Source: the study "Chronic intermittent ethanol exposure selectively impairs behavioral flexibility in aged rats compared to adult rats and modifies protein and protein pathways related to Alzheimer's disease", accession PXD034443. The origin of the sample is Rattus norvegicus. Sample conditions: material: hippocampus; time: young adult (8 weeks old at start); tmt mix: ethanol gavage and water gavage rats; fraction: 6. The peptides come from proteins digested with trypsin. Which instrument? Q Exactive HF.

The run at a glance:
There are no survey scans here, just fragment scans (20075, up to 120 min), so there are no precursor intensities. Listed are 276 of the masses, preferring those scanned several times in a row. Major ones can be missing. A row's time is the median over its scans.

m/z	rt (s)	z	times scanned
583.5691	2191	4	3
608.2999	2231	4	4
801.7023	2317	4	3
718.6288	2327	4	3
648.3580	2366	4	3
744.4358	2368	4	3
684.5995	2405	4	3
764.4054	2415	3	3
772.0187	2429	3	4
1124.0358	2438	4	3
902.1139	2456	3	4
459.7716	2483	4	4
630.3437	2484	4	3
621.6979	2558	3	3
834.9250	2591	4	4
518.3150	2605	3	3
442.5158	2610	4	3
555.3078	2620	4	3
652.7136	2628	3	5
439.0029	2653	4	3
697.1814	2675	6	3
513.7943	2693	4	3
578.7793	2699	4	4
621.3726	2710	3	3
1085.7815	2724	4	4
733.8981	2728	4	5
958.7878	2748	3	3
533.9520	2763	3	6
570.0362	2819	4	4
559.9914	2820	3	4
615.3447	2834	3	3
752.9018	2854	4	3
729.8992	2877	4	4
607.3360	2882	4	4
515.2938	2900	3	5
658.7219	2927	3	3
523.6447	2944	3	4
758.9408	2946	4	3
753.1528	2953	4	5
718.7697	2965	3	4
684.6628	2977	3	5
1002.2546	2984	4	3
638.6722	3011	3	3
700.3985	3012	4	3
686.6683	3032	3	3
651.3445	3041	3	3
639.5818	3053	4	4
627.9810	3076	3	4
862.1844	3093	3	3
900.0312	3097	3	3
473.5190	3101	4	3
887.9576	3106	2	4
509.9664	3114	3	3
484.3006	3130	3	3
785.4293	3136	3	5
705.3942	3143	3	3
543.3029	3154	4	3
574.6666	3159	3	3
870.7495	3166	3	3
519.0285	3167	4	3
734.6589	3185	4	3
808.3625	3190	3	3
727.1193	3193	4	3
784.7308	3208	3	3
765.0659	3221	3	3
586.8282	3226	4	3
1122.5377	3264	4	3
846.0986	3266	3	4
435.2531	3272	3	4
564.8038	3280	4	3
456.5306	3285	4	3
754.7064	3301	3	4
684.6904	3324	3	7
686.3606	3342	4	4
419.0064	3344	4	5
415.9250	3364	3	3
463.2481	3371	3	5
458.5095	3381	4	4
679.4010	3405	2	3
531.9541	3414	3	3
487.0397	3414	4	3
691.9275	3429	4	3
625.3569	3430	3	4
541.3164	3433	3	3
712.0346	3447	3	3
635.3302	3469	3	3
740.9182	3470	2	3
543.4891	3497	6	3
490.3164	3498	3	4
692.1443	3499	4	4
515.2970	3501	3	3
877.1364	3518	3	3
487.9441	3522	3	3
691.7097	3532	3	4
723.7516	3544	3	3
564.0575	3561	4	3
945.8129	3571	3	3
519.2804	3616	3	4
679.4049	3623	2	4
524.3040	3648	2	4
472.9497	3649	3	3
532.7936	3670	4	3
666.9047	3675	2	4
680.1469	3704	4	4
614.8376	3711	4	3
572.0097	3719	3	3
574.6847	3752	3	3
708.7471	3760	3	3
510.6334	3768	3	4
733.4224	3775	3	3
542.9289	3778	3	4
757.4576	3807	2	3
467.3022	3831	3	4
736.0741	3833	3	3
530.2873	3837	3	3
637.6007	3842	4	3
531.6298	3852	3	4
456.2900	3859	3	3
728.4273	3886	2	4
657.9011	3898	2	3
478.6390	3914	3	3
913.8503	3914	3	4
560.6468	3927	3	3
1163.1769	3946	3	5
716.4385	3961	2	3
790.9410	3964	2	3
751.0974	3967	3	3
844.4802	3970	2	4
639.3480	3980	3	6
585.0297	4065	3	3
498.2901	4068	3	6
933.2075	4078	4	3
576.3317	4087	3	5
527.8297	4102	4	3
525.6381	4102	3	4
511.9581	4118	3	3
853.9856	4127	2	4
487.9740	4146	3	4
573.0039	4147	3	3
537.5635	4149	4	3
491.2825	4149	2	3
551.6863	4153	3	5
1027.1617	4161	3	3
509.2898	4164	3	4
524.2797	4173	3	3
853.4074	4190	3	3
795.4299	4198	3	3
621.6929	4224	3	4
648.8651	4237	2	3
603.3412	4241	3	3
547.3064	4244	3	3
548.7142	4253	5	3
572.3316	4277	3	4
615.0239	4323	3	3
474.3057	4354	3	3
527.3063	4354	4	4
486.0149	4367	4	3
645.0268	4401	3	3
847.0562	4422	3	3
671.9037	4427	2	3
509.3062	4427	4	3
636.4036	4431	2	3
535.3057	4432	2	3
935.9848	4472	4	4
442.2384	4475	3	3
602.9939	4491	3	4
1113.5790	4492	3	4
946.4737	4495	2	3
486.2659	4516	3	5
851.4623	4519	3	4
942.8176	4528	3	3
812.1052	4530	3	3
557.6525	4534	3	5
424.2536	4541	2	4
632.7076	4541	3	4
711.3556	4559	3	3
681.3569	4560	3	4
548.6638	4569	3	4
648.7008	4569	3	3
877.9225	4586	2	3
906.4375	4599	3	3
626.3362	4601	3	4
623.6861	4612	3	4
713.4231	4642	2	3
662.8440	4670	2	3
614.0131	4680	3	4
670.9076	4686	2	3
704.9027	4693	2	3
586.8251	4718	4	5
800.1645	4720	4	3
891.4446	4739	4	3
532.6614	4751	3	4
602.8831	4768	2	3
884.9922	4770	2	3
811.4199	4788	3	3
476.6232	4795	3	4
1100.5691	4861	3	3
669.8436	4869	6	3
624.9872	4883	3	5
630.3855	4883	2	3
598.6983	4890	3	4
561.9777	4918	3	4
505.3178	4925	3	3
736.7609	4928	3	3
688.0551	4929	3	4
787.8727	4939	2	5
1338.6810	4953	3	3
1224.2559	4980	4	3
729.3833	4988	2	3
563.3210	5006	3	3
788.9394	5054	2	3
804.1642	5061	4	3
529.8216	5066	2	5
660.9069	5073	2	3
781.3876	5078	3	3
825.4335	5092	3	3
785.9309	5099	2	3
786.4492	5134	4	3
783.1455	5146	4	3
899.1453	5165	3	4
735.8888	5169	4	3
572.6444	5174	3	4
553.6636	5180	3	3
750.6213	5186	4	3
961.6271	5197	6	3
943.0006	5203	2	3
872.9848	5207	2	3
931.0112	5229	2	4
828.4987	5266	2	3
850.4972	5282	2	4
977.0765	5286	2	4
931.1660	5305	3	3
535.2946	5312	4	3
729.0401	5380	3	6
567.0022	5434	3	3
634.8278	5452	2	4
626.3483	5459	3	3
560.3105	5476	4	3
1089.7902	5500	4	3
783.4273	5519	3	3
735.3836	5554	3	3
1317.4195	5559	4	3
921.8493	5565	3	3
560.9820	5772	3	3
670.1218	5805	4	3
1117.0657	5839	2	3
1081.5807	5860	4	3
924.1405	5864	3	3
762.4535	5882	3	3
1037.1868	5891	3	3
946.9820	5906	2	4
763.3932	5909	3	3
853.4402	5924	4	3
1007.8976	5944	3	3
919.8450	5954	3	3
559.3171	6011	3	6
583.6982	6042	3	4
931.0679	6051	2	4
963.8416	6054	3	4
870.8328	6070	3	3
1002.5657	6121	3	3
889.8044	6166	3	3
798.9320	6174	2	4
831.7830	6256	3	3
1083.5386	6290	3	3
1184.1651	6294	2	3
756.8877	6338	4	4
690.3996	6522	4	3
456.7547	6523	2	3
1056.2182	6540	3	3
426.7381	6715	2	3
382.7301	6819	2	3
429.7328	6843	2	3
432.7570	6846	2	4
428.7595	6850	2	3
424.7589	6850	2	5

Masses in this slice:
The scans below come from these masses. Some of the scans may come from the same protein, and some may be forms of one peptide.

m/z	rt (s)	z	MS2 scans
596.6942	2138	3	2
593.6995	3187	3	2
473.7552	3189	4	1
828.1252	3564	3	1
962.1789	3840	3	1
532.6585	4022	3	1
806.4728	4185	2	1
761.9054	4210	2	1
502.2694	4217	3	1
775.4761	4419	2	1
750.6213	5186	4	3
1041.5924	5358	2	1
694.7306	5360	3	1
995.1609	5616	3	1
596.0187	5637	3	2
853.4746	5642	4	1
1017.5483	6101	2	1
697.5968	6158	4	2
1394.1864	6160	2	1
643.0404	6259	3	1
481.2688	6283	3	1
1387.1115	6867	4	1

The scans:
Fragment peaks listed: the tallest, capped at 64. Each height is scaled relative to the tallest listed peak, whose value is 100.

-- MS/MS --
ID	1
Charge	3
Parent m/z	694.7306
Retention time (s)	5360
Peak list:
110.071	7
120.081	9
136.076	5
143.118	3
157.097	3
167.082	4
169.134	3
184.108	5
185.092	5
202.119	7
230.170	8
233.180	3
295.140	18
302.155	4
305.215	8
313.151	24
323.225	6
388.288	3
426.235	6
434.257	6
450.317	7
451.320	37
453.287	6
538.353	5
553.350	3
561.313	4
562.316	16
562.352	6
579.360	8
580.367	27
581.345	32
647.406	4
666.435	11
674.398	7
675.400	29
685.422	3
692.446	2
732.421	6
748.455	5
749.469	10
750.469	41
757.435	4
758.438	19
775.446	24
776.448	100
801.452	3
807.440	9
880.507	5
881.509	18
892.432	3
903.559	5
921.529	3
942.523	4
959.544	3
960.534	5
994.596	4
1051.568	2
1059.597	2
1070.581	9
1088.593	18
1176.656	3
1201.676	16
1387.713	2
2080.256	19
Annotated peaks: 157.097 = internal PS-CO; 167.082 = internal PS-H2O; 185.092 = internal PS; 295.140 = internal PSQ-H2O; 302.155 = internal LMG; 305.215 = tag ion; 313.151 = internal PSQ; 426.235 = internal PSQL; 434.257 = b1; 451.320 = y1; 562.316 = b2; 562.352 = y2-H2O; 580.367 = y2; 647.406 = a3; 675.400 = b3; 748.455 = a4; 750.469 = y4; 758.438 = b4-H2O; 776.448 = b4; 881.509 = y5; 942.523 = b6-H2O; 960.534 = b6; 994.596 = y6; 1070.581 = b7-H2O; 1088.593 = b7; 1201.676 = b8
Match: [+304.2071]-EQLTPSQLMGLEK[+304.2071], probability 99%
Source protein: Transcription factor A, mitochondrial (Tfam, Q91ZW1)

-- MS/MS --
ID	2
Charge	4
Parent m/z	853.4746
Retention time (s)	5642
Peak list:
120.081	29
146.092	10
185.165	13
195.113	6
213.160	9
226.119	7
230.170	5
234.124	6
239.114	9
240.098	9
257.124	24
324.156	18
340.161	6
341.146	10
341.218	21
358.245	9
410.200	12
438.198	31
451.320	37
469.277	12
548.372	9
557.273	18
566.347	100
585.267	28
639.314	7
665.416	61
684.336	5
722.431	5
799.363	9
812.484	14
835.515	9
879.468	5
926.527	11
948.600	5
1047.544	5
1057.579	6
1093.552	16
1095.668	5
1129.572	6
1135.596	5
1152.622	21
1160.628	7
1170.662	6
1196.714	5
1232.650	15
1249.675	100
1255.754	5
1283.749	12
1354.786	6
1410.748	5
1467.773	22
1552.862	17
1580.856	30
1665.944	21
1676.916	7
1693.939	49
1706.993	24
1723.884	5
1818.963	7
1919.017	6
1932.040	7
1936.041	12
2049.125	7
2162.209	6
Annotated peaks: 120.081 = immonium F; 185.165 = a2; 195.113 = internal PP; 213.160 = b2; 226.119 = internal QP; 257.124 = internal QQ; 324.156 = internal PPE; 340.161 = internal PQN; 341.146 = internal PEN; 341.218 = b3; 438.198 = internal PPEN; 451.320 = y1; 469.277 = b4; 566.347 = y2; 585.267 = internal PPENF; 665.416 = y3; 684.336 = internal PPENFV; 812.484 = y4; 879.468 = b8; 926.527 = y5; 1135.596 = y7-NH3; 1152.622 = y7; 1232.650 = y8-NH3; 1249.675 = y8; 1919.017 = b18-NH3; 1936.041 = b18; 2049.125 = b19; 2162.209 = b20
Match: LVQQPQNASTFINRPALGILPPENFVDK[+304.2071], probability 90%
Source protein: 4-aminobutyrate aminotransferase, mitochondrial (Abat, P50554)

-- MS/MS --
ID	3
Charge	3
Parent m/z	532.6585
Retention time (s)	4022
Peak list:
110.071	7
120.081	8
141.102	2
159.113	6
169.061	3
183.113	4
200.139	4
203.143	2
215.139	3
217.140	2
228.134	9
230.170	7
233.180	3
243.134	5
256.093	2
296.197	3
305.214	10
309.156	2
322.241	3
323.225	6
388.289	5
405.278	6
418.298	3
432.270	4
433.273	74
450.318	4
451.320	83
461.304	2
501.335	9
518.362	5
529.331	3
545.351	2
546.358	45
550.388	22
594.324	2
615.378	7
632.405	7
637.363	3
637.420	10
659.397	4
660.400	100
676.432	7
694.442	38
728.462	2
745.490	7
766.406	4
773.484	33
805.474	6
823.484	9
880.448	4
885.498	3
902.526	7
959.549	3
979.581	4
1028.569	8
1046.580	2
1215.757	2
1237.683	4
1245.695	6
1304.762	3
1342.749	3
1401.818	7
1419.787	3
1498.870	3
Annotated peaks: 200.139 = internal IN-CO; 215.139 = internal LE-CO; 228.134 = internal IN; 243.134 = internal LE; 305.214 = tag ion; 405.278 = a1; 433.273 = b1; 451.320 = y1; 518.362 = a2; 529.331 = b2-NH3; 546.358 = b2; 550.388 = y2; 632.405 = a3; 637.420 = y3; 660.400 = b3; 676.432 = y4-H2O; 694.442 = y4; 745.490 = a4; 773.484 = b4; 805.474 = y5-H2O; 823.484 = y5; 885.498 = b5-NH3; 902.526 = b5; 959.549 = b6; 1028.569 = b7-H2O; 1046.580 = b7
Match: [+304.2071]-QINLEGSVK[+304.2071], probability 99%
Source protein: Caveolae-associated protein 2 (Cavin2, Q66H98)

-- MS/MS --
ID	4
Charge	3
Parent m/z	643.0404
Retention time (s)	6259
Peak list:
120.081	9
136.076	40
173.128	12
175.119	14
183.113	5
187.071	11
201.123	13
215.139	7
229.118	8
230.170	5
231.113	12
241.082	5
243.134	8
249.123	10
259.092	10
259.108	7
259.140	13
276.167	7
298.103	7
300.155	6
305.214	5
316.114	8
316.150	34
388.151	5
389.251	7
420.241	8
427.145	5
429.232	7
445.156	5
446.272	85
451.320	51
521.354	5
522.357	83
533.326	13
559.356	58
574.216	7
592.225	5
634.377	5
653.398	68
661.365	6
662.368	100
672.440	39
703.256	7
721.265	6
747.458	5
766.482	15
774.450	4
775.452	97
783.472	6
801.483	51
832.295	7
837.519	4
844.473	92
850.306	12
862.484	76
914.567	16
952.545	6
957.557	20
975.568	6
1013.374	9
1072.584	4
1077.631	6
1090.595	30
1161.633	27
Annotated peaks: 173.128 = internal IS-CO; 183.113 = internal IS-H2O; 187.071 = internal DA; 201.123 = internal IS; 215.139 = internal LE-CO; 229.118 = internal ID; 243.134 = internal LE; 300.155 = internal IDA; 305.214 = tag ion; 316.150 = internal SID; 420.241 = b1; 429.232 = internal ISID; 451.320 = y1; 522.357 = y2; 533.326 = b2; 634.377 = a3; 653.398 = y3; 662.368 = b3; 747.458 = a4; 766.482 = y4; 775.452 = b4; 837.519 = y5; 844.473 = b5-H2O; 862.484 = b5; 952.545 = y6; 957.557 = b6-H2O; 975.568 = b6; 1072.584 = b7-H2O; 1090.595 = b7; 1161.633 = b8
Match: [+304.2071]-DLEISIDALMAK[+304.2071], probability 99%
Source protein: Unconventional myosin-VI (Myo6, A0A8I6ACM8)

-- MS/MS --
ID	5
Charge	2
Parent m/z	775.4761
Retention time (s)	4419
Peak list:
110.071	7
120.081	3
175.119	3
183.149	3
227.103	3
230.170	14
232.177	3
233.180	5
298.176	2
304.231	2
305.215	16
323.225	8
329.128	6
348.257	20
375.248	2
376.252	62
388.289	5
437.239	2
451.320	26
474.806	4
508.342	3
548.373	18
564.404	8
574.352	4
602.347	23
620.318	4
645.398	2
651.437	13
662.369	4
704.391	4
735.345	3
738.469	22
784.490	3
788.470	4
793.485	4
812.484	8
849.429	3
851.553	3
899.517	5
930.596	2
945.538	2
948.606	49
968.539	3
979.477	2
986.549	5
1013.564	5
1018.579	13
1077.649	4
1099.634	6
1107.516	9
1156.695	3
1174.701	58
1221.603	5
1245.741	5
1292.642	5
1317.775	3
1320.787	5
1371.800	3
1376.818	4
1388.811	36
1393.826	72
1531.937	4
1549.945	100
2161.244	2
Annotated peaks: 227.103 = internal PE; 298.176 = internal PLS; 305.215 = tag ion; 348.257 = a1; 376.252 = b1; 437.239 = internal PEPL; 451.320 = y1; 474.806 = y6++; 564.404 = y2; 574.352 = a3; 602.347 = b3; 651.437 = y3; 738.469 = y4; 784.490 = a5; 812.484 = b5; 851.553 = y5; 899.517 = b6; 930.596 = y6-H2O; 948.606 = y6; 968.539 = b7-H2O; 986.549 = b7; 1077.649 = y7; 1099.634 = b8; 1156.695 = y8-H2O; 1174.701 = y8; 1549.945 = prec
Match: [+304.2071]-APEPLSSLK[+304.2071], probability 99%
Source protein: CCR4-NOT transcription complex, subunit 3 (Cnot3, D3ZUV9)

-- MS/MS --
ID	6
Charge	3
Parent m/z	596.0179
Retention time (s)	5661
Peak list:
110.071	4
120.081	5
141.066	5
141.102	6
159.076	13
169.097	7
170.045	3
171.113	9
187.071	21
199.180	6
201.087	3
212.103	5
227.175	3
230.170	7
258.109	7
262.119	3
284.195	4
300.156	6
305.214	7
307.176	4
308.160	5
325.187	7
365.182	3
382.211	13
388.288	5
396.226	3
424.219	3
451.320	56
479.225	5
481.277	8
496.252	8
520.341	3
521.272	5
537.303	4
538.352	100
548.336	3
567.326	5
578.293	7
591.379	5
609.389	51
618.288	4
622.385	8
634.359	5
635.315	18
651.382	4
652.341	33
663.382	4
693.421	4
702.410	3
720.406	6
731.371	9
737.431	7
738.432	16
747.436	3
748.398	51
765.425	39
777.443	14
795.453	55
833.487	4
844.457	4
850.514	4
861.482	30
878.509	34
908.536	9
Annotated peaks: 141.066 = internal AS-H2O; 159.076 = internal AS; 171.113 = internal LG; 187.071 = internal GE; 199.180 = internal LL-CO; 201.087 = internal EA; 212.103 = b2; 227.175 = internal LL; 258.109 = internal GEA; 284.195 = internal GLL; 300.156 = internal IGE; 305.214 = tag ion; 307.176 = b3-H2O; 308.160 = b3-NH3; 325.187 = b3; 365.182 = b4-NH3; 382.211 = b4; 451.320 = y1; 479.225 = b5-NH3; 481.277 = internal PLGNV; 496.252 = b5; 520.341 = y2-H2O; 538.352 = y2; 578.293 = b6-NH3; 591.379 = y3-H2O; 609.389 = y3; 635.315 = b7-NH3; 652.341 = b7; 737.431 = a8; 738.432 = y4; 748.398 = b8-NH3; 765.425 = b8; 777.443 = y5-H2O; 795.453 = y5; 850.514 = a9; 861.482 = b9-NH3; 878.509 = b9; 908.536 = y6
Match: NPLGNVGLLIGEASK[+304.2071], probability 99%
Source protein: Very long-chain specific acyl-CoA dehydrogenase, mitochondrial (Acadvl, P45953)

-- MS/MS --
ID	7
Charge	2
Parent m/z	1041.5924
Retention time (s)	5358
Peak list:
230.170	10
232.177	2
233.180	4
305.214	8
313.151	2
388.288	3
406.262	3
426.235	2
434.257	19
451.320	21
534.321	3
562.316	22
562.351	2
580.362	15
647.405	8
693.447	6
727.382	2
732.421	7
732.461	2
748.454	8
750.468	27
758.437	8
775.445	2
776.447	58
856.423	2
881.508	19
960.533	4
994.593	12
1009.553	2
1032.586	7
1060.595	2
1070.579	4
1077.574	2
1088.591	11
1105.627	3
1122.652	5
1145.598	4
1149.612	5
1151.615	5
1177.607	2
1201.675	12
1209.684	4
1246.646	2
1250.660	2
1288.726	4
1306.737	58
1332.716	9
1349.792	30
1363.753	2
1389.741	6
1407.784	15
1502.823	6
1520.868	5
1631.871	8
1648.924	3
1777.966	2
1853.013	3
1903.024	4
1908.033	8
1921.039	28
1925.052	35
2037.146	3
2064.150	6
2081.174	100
The same neutral mass as scan 1, at another charge and at about the same time. Recurring here: scan 1's b6, b7, b8, y1, y2, y4, y5 and y6.
Annotated peaks: 305.214 = tag ion; 313.151 = internal PSQ; 406.262 = a1; 426.235 = internal PSQL; 434.257 = b1; 451.320 = y1; 534.321 = a2; 562.316 = b2; 562.351 = y2-H2O; 580.362 = y2; 647.405 = a3; 693.447 = y3; 732.461 = y4-H2O; 748.454 = a4; 750.468 = y4; 758.437 = b4-H2O; 776.447 = b4; 881.508 = y5; 960.533 = b6; 994.593 = y6; 1032.586 = prec-H2O++; 1060.595 = a7; 1070.579 = b7-H2O; 1088.591 = b7; 1105.627 = y7-NH3; 1122.652 = y7; 1201.675 = b8; 1209.684 = y8; 1288.726 = y9-H2O; 1306.737 = y9; 1332.716 = b9; 1389.741 = b10; 1407.784 = y10; 1502.823 = b11; 1520.868 = y11; 1631.871 = b12; 1648.924 = y12
Match: [+304.2071]-EQLTPSQLMGLEK[+304.2071], probability 99%
Source protein: Transcription factor A, mitochondrial (Tfam, Q91ZW1)

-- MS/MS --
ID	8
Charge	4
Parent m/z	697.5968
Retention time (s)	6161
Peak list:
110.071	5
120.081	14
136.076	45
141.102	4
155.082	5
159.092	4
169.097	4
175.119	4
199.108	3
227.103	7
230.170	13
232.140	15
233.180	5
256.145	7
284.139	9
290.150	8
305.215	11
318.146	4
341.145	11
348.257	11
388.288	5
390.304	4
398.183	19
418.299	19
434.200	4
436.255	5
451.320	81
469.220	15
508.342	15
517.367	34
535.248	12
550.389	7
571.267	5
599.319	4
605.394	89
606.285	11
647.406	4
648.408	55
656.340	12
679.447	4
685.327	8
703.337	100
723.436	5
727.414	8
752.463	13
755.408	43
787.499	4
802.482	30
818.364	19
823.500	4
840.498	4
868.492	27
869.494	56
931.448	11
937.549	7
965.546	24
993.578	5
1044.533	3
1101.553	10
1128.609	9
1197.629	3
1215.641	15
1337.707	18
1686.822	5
Annotated peaks: 136.076 = immonium Y; 141.102 = internal PA-CO; 155.082 = internal PG; 169.097 = internal PA; 175.119 = y1; 199.108 = internal PE-CO; 227.103 = internal PE; 232.140 = y2; 305.215 = tag ion; 318.146 = internal PGY; 341.145 = internal PEN; 390.304 = a1; 418.299 = b1; 434.200 = y4; 517.367 = b2; 535.248 = y5; 606.285 = y6; 648.408 = b3; 685.327 = y7-H2O; 703.337 = y7; 802.482 = b5; 818.364 = y8; 931.448 = y9; 937.549 = a6; 965.546 = b6; 1044.533 = y10; 1101.553 = y11; 1128.609 = b7; 1197.629 = b8-H2O; 1215.641 = b8; 1686.822 = b12
Match: [+304.2071]-IVMPGYYSPENMGLLDPATSDGR, probability 99%
Source protein: Glycerol-3-phosphate dehydrogenase, mitochondrial (Gpd2, P35571)

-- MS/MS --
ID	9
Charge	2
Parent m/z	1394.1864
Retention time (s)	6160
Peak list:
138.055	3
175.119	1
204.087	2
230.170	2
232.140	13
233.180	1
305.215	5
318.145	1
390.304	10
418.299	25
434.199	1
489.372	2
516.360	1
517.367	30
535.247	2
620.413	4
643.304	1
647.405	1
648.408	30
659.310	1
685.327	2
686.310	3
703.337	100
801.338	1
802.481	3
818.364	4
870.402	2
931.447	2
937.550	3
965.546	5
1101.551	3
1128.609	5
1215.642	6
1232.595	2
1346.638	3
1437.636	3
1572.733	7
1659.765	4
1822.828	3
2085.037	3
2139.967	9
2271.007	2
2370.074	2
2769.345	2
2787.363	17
Same neutral mass as scan 8, at another charge and at about the same time. Shared peaks include that scan's y1, y2, y4, y5, y7, y8, y9 and y11.
Annotated peaks: 175.119 = y1; 232.140 = y2; 305.215 = tag ion; 318.145 = internal PGY; 390.304 = a1; 418.299 = b1; 434.199 = y4; 489.372 = a2; 517.367 = b2; 535.247 = y5; 620.413 = a3; 648.408 = b3; 685.327 = y7-H2O; 686.310 = y7-NH3; 703.337 = y7; 801.338 = y8-NH3; 802.481 = b5; 818.364 = y8; 931.447 = y9; 937.550 = a6; 965.546 = b6; 1101.551 = y11; 1128.609 = b7; 1215.642 = b8; 1232.595 = y12; 1346.638 = y13; 1572.733 = y15; 1659.765 = y16; 1822.828 = y17; 2085.037 = b16; 2139.967 = y20; 2271.007 = y21; 2370.074 = y22; 2787.363 = prec
Match: [+304.2071]-IVMPGYYSPENMGLLDPATSDGR, probability 99%
Source protein: Glycerol-3-phosphate dehydrogenase, mitochondrial (Gpd2, P35571)

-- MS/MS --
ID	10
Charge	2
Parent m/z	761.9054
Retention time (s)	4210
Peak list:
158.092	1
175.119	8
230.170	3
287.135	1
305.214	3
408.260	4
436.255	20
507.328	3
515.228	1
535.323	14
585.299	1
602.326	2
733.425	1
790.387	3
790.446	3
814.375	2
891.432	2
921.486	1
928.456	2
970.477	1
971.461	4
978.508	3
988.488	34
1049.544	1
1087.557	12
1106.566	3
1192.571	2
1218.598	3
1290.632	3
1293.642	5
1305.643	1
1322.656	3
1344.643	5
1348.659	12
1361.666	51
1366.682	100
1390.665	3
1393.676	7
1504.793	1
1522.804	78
Annotated peaks: 158.092 = y1-NH3; 175.119 = y1; 287.135 = y2-NH3; 305.214 = tag ion; 408.260 = a1; 436.255 = b1; 507.328 = a2; 515.228 = internal PTGMGA; 535.323 = b2; 585.299 = y6-NH3; 602.326 = y6; 733.425 = b4; 790.387 = y8; 790.446 = b5; 891.432 = y9; 921.486 = b6; 970.477 = y10-H2O; 971.461 = y10-NH3; 978.508 = b7; 988.488 = y10; 1049.544 = b8; 1087.557 = y11; 1106.566 = b9; 1522.804 = prec
Match: [+304.2071]-MVPTGMGAGLER, probability 99%
Source protein: Heterogeneous nuclear ribonucleoprotein M (Hnrnpm, Q62826)

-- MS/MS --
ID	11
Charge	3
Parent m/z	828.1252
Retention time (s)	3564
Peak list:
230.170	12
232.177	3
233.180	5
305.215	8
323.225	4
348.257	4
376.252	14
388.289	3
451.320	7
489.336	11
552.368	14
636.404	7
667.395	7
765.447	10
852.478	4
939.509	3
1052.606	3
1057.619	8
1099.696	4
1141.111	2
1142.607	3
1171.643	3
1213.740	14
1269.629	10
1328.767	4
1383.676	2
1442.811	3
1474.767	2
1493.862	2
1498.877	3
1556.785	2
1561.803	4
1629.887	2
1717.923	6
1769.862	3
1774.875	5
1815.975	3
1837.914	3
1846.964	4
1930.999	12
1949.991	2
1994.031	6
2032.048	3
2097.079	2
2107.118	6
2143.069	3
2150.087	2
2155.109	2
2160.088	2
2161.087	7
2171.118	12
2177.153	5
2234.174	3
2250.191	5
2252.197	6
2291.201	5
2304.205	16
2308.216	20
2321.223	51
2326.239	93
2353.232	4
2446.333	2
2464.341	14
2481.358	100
Annotated peaks: 305.215 = tag ion; 348.257 = a1; 376.252 = b1; 451.320 = y1; 489.336 = b2; 552.368 = y2; 636.404 = b3; 667.395 = y3; 765.447 = b4; 852.478 = b5; 939.509 = b6; 1099.696 = y4; 1213.740 = y5; 1269.629 = b9; 1328.767 = y6; 1383.676 = b10; 1442.811 = y7; 1717.923 = y10; 1815.975 = b11; 1846.964 = y11; 1930.999 = b12; 1994.031 = y12; 2032.048 = b13; 2107.118 = y13
Match: [+304.2071]-ALFESSTNN[+0.9840]NK[+304.2071]DTK[+304.2071], probability 98%
Source protein: Unconventional myosin-VI (Myo6, A0A8I6ACM8)

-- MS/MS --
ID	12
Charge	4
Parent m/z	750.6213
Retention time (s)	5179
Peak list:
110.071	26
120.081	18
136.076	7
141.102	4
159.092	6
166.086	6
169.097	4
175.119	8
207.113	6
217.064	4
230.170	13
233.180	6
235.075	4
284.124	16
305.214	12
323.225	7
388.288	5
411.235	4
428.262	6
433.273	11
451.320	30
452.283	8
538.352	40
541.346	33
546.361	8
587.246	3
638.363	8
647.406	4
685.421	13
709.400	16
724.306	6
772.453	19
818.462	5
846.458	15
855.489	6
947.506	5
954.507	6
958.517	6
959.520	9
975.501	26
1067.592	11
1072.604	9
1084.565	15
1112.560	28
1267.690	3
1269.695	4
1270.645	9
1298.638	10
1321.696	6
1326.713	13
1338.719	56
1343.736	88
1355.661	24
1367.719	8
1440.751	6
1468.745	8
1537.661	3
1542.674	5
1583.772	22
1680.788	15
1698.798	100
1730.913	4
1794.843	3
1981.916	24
Annotated peaks: 110.071 = immonium H; 120.081 = immonium F; 141.102 = internal PA-CO; 159.092 = immonium W; 169.097 = internal PA; 217.064 = internal M[+15.9949]S-H2O; 235.075 = internal M[+15.9949]S; 284.124 = internal DPA; 305.214 = tag ion; 451.320 = y1; 452.283 = b1; 538.352 = y2; 638.363 = b2; 685.421 = y3; 709.400 = b3; 772.453 = y4; 818.462 = a4; 846.458 = b4; 855.489 = y5-CH4SO; 947.506 = a5; 975.501 = b5; 1084.565 = a6; 1112.560 = b6; 1270.645 = a7; 1298.638 = b7; 1355.661 = b8; 1440.751 = a9; 1468.745 = b9; 1583.772 = b10; 1680.788 = b11-H2O; 1698.798 = b11; 1981.916 = b14
Match: [+304.2071]-FWAHEHWGLDDPADVM[+15.9949]SFSK[+304.2071], probability 99%
Source protein: 4-aminobutyrate aminotransferase, mitochondrial (Abat, P50554)

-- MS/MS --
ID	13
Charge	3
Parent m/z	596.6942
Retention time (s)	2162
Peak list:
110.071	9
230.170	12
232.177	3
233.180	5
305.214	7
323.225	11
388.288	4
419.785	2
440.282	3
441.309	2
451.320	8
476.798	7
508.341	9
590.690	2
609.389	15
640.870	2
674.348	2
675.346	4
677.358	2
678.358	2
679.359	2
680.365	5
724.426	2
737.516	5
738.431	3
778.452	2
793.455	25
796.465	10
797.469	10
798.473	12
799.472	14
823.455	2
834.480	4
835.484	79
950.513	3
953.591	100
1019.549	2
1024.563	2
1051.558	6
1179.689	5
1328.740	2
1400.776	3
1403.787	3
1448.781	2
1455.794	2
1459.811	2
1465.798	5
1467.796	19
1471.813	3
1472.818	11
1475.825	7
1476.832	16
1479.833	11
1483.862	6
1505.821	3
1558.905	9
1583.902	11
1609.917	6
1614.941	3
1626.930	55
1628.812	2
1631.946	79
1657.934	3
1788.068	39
Annotated peaks: 305.214 = tag ion; 419.785 = b2++; 451.320 = y1; 508.341 = y2; 590.690 = prec-H2O+++; 609.389 = y3; 640.870 = b6++; 737.516 = b1; 738.431 = y4; 835.484 = y5; 950.513 = y6; 953.591 = b3; 1051.558 = y7; 1179.689 = b5; 1788.068 = prec
Match: [+304.2071]-K[+304.2071]TDPETGK[+304.2071], probability 99%
Source protein: Glycerol-3-phosphate dehydrogenase, mitochondrial (Gpd2, P35571)

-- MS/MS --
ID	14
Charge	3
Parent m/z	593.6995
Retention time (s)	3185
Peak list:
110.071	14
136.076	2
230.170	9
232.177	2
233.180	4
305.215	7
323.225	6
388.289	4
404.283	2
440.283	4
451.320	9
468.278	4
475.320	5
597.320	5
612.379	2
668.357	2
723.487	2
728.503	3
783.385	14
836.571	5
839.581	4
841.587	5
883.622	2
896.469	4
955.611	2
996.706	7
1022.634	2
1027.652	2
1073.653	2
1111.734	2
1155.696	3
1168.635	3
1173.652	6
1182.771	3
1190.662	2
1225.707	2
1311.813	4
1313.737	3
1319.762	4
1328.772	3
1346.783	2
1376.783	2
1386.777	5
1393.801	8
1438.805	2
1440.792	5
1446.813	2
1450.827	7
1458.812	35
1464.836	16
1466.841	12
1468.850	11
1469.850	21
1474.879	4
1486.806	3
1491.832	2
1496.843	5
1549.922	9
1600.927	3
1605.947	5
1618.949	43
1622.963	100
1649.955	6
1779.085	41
Annotated peaks: 136.076 = immonium Y; 305.215 = tag ion; 440.283 = a1; 451.320 = y1; 468.278 = b1; 597.320 = b2; 668.357 = b3; 783.385 = b4; 883.622 = y2; 896.469 = b5; 996.706 = y3; 1111.734 = y4; 1182.771 = y5; 1311.813 = y6; 1328.772 = b6; 1779.085 = prec
Match: [+304.2071]-YEADLK[+304.2071]K[+304.2071], probability 90%
Source protein: CCR4-NOT transcription complex, subunit 3 (Cnot3, D3ZUV9)

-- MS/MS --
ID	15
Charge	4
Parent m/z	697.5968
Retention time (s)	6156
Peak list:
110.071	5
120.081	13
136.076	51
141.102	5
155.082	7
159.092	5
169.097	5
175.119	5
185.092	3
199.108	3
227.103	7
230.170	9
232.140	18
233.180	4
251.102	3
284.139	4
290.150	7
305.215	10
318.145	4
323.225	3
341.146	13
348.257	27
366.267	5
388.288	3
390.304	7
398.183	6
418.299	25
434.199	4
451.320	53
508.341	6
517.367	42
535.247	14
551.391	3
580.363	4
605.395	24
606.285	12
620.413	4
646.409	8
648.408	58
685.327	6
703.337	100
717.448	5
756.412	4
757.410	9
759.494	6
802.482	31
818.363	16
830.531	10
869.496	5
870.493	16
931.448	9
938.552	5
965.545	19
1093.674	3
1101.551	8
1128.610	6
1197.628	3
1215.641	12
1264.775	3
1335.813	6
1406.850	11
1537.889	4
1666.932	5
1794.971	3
Same precursor as scan 8 and at about the same time. Shared peaks include scan 8's y2, y4, y5, y6, y7, y8, y9 and y11.
Annotated peaks: 136.076 = immonium Y; 141.102 = internal PA-CO; 155.082 = internal PG; 169.097 = internal PA; 175.119 = y1; 185.092 = internal SP; 199.108 = internal PE-CO; 227.103 = internal PE; 232.140 = y2; 251.102 = internal YS; 305.215 = tag ion; 318.145 = internal PGY; 341.146 = internal PEN; 390.304 = a1; 418.299 = b1; 434.199 = y4; 517.367 = b2; 535.247 = y5; 606.285 = y6; 620.413 = a3; 648.408 = b3; 685.327 = y7-H2O; 703.337 = y7; 802.482 = b5; 818.363 = y8; 931.448 = y9; 965.545 = b6; 1101.551 = y11; 1128.610 = b7; 1197.628 = b8-H2O; 1215.641 = b8
Match: [+304.2071]-IVMPGYYSPENMGLLDPATSDGR, probability 99%
Source protein: Glycerol-3-phosphate dehydrogenase, mitochondrial (Gpd2, P35571)

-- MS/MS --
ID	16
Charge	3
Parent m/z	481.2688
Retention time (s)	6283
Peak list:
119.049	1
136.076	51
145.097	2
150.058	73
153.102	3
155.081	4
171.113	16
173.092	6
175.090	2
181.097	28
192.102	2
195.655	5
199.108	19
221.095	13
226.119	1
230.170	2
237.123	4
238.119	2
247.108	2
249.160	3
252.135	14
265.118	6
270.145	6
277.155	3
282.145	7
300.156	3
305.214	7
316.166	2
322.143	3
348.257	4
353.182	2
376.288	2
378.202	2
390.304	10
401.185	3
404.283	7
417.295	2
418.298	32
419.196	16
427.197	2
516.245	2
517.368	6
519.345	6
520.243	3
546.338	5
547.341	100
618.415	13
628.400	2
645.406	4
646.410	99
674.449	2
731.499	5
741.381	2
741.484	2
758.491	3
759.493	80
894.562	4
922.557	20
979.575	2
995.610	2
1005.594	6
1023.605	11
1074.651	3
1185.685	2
Annotated peaks: 136.076 = immonium Y; 145.097 = internal TA-CO; 150.058 = y1; 155.081 = internal TA-H2O; 171.113 = internal TP-CO; 173.092 = internal TA; 181.097 = internal TP-H2O; 199.108 = internal TP; 221.095 = y2; 237.123 = internal YT-CO; 247.108 = internal YT-H2O; 249.160 = internal LY-CO; 252.135 = internal PTA-H2O; 265.118 = internal YT; 270.145 = internal PTA; 277.155 = internal LY; 282.145 = internal TPT-H2O; 300.156 = internal TPT; 305.214 = tag ion; 322.143 = y3; 378.202 = internal LYT; 390.304 = a1; 401.185 = y4-H2O; 418.298 = b1; 419.196 = y4; 519.345 = a2; 520.243 = y5; 547.341 = b2; 618.415 = a3; 628.400 = b3-H2O; 646.410 = b3; 731.499 = a4; 741.484 = b4-H2O; 759.493 = b4; 894.562 = a5; 922.557 = b5; 995.610 = a6; 1005.594 = b6-H2O; 1023.605 = b6
Match: [+304.2071]-IEVLYTPTAM, probability 99%
Source protein: Cell adhesion molecule 3 (Cadm3, Q1WIM3)

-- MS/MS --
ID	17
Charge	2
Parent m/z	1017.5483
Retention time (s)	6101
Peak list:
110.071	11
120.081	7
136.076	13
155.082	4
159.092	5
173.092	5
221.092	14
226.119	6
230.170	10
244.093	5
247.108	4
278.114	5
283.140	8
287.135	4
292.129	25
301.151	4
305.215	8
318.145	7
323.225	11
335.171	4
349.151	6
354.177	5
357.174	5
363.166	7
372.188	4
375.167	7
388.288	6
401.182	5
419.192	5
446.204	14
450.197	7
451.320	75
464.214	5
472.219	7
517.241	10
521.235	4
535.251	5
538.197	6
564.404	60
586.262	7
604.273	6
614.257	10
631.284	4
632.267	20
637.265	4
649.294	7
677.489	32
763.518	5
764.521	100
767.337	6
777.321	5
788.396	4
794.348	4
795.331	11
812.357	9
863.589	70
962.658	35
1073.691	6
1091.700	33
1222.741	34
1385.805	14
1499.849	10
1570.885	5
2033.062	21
Annotated peaks: 136.076 = immonium Y; 155.082 = internal AT-H2O; 173.092 = internal AT; 221.092 = b2; 278.114 = internal NY; 287.135 = internal TAN; 292.129 = b3; 301.151 = internal GAAT; 305.215 = tag ion; 335.171 = a4; 349.151 = internal ANY; 363.166 = b4; 446.204 = b5-H2O; 450.197 = internal TANY; 451.320 = y1; 464.214 = b5; 517.241 = b6-H2O; 535.251 = b6; 538.197 = internal NYME; 564.404 = y2; 631.284 = b7-H2O; 632.267 = b7-NH3; 649.294 = b7; 677.489 = y3; 764.521 = y4; 794.348 = b8-H2O; 795.331 = b8-NH3; 812.357 = b8; 863.589 = y5; 962.658 = y6; 1073.691 = y7-H2O; 1091.700 = y7; 1222.741 = y8; 1385.805 = y9; 1499.849 = y10; 1570.885 = y11
Match: YGAATANYMEVVSLLK[+304.2071], probability 99%
Source protein: Glycerol-3-phosphate dehydrogenase, mitochondrial (Gpd2, P35571)

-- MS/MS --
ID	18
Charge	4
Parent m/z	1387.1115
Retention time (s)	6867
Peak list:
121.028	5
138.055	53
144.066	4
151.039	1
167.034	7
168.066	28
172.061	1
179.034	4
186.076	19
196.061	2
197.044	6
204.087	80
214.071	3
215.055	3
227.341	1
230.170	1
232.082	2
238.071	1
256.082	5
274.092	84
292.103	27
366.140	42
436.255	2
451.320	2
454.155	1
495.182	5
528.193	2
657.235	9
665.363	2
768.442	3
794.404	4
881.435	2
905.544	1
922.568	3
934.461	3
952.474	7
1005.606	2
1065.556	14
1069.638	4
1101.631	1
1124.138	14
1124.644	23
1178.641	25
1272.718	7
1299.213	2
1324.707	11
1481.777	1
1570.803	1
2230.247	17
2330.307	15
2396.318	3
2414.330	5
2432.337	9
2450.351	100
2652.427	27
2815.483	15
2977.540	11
Annotated peaks: 138.055 = HexNAc fragment; 144.066 = HexNAc fragment; 168.066 = HexNAc-2H2O; 186.076 = HexNAc-H2O; 204.087 = HexNAc; 274.092 = NeuAc-H2O; 292.103 = NeuAc; 366.140 = HexHexNAc; 436.255 = b1; 451.320 = y1; 528.193 = Hex2HexNAc; 657.235 = HexHexNAcNeuAc; 665.363 = b3; 794.404 = b4; 881.435 = b5; 905.544 = y5-NH3; 922.568 = y5; 934.461 = b6-H2O; 952.474 = b6; 1065.556 = b7; 1069.638 = y6; 1124.138 = Y0++; 1124.644 = Y0++ M+1; 1178.641 = b8; 2450.351 = Y1; 2815.483 = Y3; 2977.540 = Y4
Match: [+304.2071]-MTQESALIFPFLNK[+304.2071], glycosylated (about 3298 Da of glycan, composition uncertain), probability 90%
Source protein: Cell adhesion molecule 3 (Cadm3, Q1WIM3)

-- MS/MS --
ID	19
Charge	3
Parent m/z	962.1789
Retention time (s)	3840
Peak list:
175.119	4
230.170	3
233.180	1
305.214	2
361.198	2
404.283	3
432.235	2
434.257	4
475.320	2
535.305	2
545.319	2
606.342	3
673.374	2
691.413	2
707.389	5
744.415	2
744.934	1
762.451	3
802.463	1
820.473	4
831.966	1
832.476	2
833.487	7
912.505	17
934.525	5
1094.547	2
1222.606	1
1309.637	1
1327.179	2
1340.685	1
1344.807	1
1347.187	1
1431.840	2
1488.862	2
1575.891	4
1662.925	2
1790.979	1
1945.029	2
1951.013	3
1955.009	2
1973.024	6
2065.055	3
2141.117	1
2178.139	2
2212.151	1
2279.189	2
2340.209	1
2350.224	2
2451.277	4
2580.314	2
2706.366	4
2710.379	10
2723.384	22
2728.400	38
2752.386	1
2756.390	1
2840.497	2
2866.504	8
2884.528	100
Annotated peaks: 175.119 = y1; 305.214 = tag ion; 361.198 = y2; 432.235 = y3; 434.257 = b1; 535.305 = b2; 545.319 = y4; 606.342 = b3; 673.374 = y5; 707.389 = b4; 744.415 = y6; 744.934 = y11++; 802.463 = b5-H2O; 820.473 = b5; 831.966 = y13++; 912.505 = y8; 934.525 = b6; 1094.547 = b7; 1222.606 = b8; 1309.637 = b9; 1344.807 = y9; 1347.187 = b20-NH3++; 1431.840 = y10; 1488.862 = y11; 1575.891 = y12; 1662.925 = y13; 1790.979 = y14; 1945.029 = a13; 1951.013 = y15; 1955.009 = b13-H2O; 1973.024 = b13; 2065.055 = y16; 2141.117 = b15; 2178.139 = y17; 2212.151 = b16; 2279.189 = y18; 2340.209 = b17; 2350.224 = y19; 2451.277 = y20; 2884.528 = prec
Match: [+304.2071]-ETATLNC[+57.0215]QSSGSK[+304.2071]PAAQLAWR, probability 99%
Source protein: Cell adhesion molecule 3 (Cadm3, Q1WIM3)

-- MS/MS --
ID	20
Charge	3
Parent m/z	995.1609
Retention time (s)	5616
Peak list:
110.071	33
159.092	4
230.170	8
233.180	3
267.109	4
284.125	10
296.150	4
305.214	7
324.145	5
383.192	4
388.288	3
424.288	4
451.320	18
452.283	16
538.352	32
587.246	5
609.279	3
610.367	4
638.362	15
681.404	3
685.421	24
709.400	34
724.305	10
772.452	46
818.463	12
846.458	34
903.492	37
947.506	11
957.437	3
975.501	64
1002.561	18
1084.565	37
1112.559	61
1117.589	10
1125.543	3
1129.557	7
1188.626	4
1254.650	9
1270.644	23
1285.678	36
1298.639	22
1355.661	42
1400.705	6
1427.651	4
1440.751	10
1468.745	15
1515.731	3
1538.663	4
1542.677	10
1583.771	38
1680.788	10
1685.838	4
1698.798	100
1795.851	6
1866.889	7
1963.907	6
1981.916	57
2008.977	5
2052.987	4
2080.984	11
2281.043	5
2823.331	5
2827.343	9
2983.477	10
Relative to scan 12, this peptide measures about 16.00 Da lighter. The peaks in common include scan 12's b9, b10, b11, b14, y1, y2, y3 and y4.
Annotated peaks: 110.071 = immonium H; 159.092 = immonium W; 267.109 = internal HE; 284.125 = internal DPA; 296.150 = internal HW-CO; 305.214 = tag ion; 324.145 = internal HW; 383.192 = internal PADV; 424.288 = a1; 451.320 = y1; 452.283 = b1; 538.352 = y2; 610.367 = a2; 638.362 = b2; 681.404 = a3; 685.421 = y3; 709.400 = b3; 772.452 = y4; 818.463 = a4; 846.458 = b4; 903.492 = y5; 947.506 = a5; 975.501 = b5; 1002.561 = y6; 1084.565 = a6; 1112.559 = b6; 1117.589 = y7; 1188.626 = y8; 1270.644 = a7; 1285.678 = y9; 1298.639 = b7; 1355.661 = b8; 1400.705 = y10; 1440.751 = a9; 1468.745 = b9; 1515.731 = y11; 1583.771 = b10; 1680.788 = b11-H2O; 1685.838 = y13; 1698.798 = b11; 1795.851 = b12; 1866.889 = b13; 1963.907 = b14-H2O; 1981.916 = b14; 2008.977 = y15; 2052.987 = a15; 2080.984 = b15; 2281.043 = b17-H2O; 2983.477 = prec
Match: [+304.2071]-FWAHEHWGLDDPADVMSFSK[+304.2071], probability 99%
Source protein: 4-aminobutyrate aminotransferase, mitochondrial (Abat, P50554)

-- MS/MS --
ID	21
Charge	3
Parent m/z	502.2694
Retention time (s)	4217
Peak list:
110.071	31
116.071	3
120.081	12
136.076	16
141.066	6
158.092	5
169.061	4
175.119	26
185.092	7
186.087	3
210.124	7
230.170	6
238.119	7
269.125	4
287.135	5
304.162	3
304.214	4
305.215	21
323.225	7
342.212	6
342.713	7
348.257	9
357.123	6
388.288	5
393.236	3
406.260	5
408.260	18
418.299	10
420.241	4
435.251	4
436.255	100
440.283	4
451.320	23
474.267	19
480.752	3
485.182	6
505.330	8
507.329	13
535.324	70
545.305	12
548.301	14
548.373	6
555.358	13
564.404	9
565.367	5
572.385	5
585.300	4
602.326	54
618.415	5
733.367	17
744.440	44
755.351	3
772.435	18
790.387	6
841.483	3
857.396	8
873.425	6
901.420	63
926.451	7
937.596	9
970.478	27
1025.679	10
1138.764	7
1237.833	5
Relative to scan 10, the neutral mass is about 18.01 Da lighter. The peaks in common include that scan's b1, b2, y1, y6 and y8. Moved by the same mass: that scan's b5 to 772.435, y9 to 873.425, y10 to 970.478.
Annotated peaks: 141.066 = internal T[-18.0106]G; 158.092 = y1-NH3; 175.119 = y1; 186.087 = internal GAG; 238.119 = internal PT[-18.0106]G; 287.135 = y2-NH3; 304.162 = y2; 305.215 = tag ion; 408.260 = a1; 436.255 = b1; 474.267 = y4; 507.329 = a2; 535.324 = b2; 545.305 = y5; 585.300 = y6-NH3; 602.326 = y6; 733.367 = y7; 744.440 = a5; 772.435 = b5; 790.387 = y8; 873.425 = y9; 970.478 = y10
Match: [+304.2071]-MVPT[-18.0106]GMGAGLER, probability 90%
Source protein: Heterogeneous nuclear ribonucleoprotein M (Hnrnpm, Q62826)

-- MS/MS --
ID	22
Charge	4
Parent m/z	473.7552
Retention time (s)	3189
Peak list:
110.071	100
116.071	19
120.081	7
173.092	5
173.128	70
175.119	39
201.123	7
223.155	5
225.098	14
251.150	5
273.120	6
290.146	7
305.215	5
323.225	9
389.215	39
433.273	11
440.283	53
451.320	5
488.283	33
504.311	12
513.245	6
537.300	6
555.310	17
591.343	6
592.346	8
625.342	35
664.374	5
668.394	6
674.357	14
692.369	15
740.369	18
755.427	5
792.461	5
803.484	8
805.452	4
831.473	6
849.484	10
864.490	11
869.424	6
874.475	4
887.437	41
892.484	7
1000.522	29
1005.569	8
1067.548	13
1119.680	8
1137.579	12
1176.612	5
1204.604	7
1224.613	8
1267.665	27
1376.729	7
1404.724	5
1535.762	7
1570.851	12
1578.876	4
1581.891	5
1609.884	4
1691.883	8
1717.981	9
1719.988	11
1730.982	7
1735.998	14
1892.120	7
Annotated peaks: 110.071 = immonium H; 120.081 = immonium F; 175.119 = y1; 223.155 = internal HL-CO; 225.098 = internal SH; 251.150 = internal HL; 273.120 = y2-NH3; 290.146 = y2; 305.215 = tag ion; 389.215 = y3; 488.283 = y4; 513.245 = internal HLFD; 625.342 = y5; 668.394 = b3; 740.369 = y6; 755.427 = b4; 864.490 = a5; 869.424 = y7-H2O; 874.475 = b5-H2O; 887.437 = y7; 892.484 = b5; 1000.522 = y8; 1005.569 = b6; 1137.579 = y9; 1224.613 = y10; 1267.665 = b8; 1376.729 = a9; 1404.724 = b9
Match: [+304.2071]-TVYSHLFDHVVDR, probability 99%
Source protein: Unconventional myosin-VI (Myo6, A0A8I6ACM8)

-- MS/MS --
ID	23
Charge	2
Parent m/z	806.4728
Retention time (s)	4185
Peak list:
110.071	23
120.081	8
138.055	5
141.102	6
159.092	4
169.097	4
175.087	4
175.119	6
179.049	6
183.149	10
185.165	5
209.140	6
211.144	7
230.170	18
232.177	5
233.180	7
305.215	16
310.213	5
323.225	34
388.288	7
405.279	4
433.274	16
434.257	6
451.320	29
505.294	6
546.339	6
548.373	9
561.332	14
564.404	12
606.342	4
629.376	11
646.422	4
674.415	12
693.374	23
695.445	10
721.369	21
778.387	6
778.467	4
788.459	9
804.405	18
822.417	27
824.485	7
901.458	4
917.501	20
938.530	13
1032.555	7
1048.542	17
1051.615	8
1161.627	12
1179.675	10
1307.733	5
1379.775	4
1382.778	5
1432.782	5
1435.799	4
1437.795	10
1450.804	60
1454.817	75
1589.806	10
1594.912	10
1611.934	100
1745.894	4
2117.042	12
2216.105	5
Annotated peaks: 305.215 = tag ion; 405.279 = a1; 433.274 = b1; 451.320 = y1; 561.332 = b2; 564.404 = y2; 646.422 = a3; 674.415 = b3; 695.445 = y3; 788.459 = b4; 824.485 = y4; 917.501 = b5; 938.530 = y5; 1048.542 = b6; 1051.615 = y6; 1161.627 = b7; 1179.675 = y7; 1611.934 = prec
Match: [+304.2071]-QQLNEMLK[+304.2071], probability 99%
Source protein: Dystrophin (Dmd, P11530)

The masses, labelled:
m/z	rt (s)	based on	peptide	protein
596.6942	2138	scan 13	[+304.2071]-K[+304.2071]TDPETGK[+304.2071]	Gpd2
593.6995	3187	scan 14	[+304.2071]-YEADLK[+304.2071]K[+304.2071]	Cnot3
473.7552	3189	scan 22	[+304.2071]-TVYSHLFDHVVDR	Myo6
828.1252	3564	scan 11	[+304.2071]-ALFESSTNN[+0.9840]NK[+304.2071]DTK[+304.2071]	Myo6
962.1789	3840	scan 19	[+304.2071]-ETATLNC[+57.0215]QSSGSK[+304.2071]PAAQLAWR	Cadm3
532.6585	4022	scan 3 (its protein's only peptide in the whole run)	[+304.2071]-QINLEGSVK[+304.2071]	Cavin2 (rests on one peptide)
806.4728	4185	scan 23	[+304.2071]-QQLNEMLK[+304.2071]	Dmd
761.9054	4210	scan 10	[+304.2071]-MVPTGMGAGLER	Hnrnpm
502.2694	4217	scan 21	[+304.2071]-MVPT[-18.0106]GMGAGLER	Hnrnpm
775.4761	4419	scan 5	[+304.2071]-APEPLSSLK[+304.2071]	Cnot3
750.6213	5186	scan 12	[+304.2071]-FWAHEHWGLDDPADVM[+15.9949]SFSK[+304.2071]	Abat
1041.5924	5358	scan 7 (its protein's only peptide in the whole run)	[+304.2071]-EQLTPSQLMGLEK[+304.2071]	Tfam (rests on one peptide)
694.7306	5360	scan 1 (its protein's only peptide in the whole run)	[+304.2071]-EQLTPSQLMGLEK[+304.2071]	Tfam (rests on one peptide)
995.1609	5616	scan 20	[+304.2071]-FWAHEHWGLDDPADVMSFSK[+304.2071]	Abat
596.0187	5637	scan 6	NPLGNVGLLIGEASK[+304.2071]	Acadvl
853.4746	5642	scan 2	LVQQPQNASTFINRPALGILPPENFVDK[+304.2071]	Abat
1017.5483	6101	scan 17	YGAATANYMEVVSLLK[+304.2071]	Gpd2
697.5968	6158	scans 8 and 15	[+304.2071]-IVMPGYYSPENMGLLDPATSDGR	Gpd2
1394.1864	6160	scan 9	[+304.2071]-IVMPGYYSPENMGLLDPATSDGR	Gpd2
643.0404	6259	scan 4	[+304.2071]-DLEISIDALMAK[+304.2071]	Myo6
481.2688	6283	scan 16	[+304.2071]-IEVLYTPTAM	Cadm3
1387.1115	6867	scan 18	[+304.2071]-MTQESALIFPFLNK[+304.2071] plus an N-glycan near 3298 Da; its composition is open	Cadm3

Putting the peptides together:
- Scans 2, 12 and 20: 2 peptides of 4-aminobutyrate aminotransferase, mitochondrial (Abat, P50554). These scans cover residues 115-142 and 338-357 of its 500 residues.
- Scans 4, 11 and 22: 3 peptides of Unconventional myosin-VI (Myo6, A0A8I6ACM8). These scans cover residues 426-438, 619-632 and 873-884 of its 1294 residues.
- Scans 5 and 14: 2 peptides of CCR4-NOT transcription complex, subunit 3 (Cnot3, D3ZUV9). These scans cover residues 44-50 and 534-542 of its 768 residues.
- Scans 8, 9, 13, 15 and 17: 3 peptides of Glycerol-3-phosphate dehydrogenase, mitochondrial (Gpd2, P35571). These scans cover residues 239-262 and 317-339 of its 727 residues.
- Scans 16, 18 and 19: 3 peptides of Cell adhesion molecule 3 (Cadm3, Q1WIM3). These scans cover residues 144-164, 225-234 and 276-289 of its 396 residues.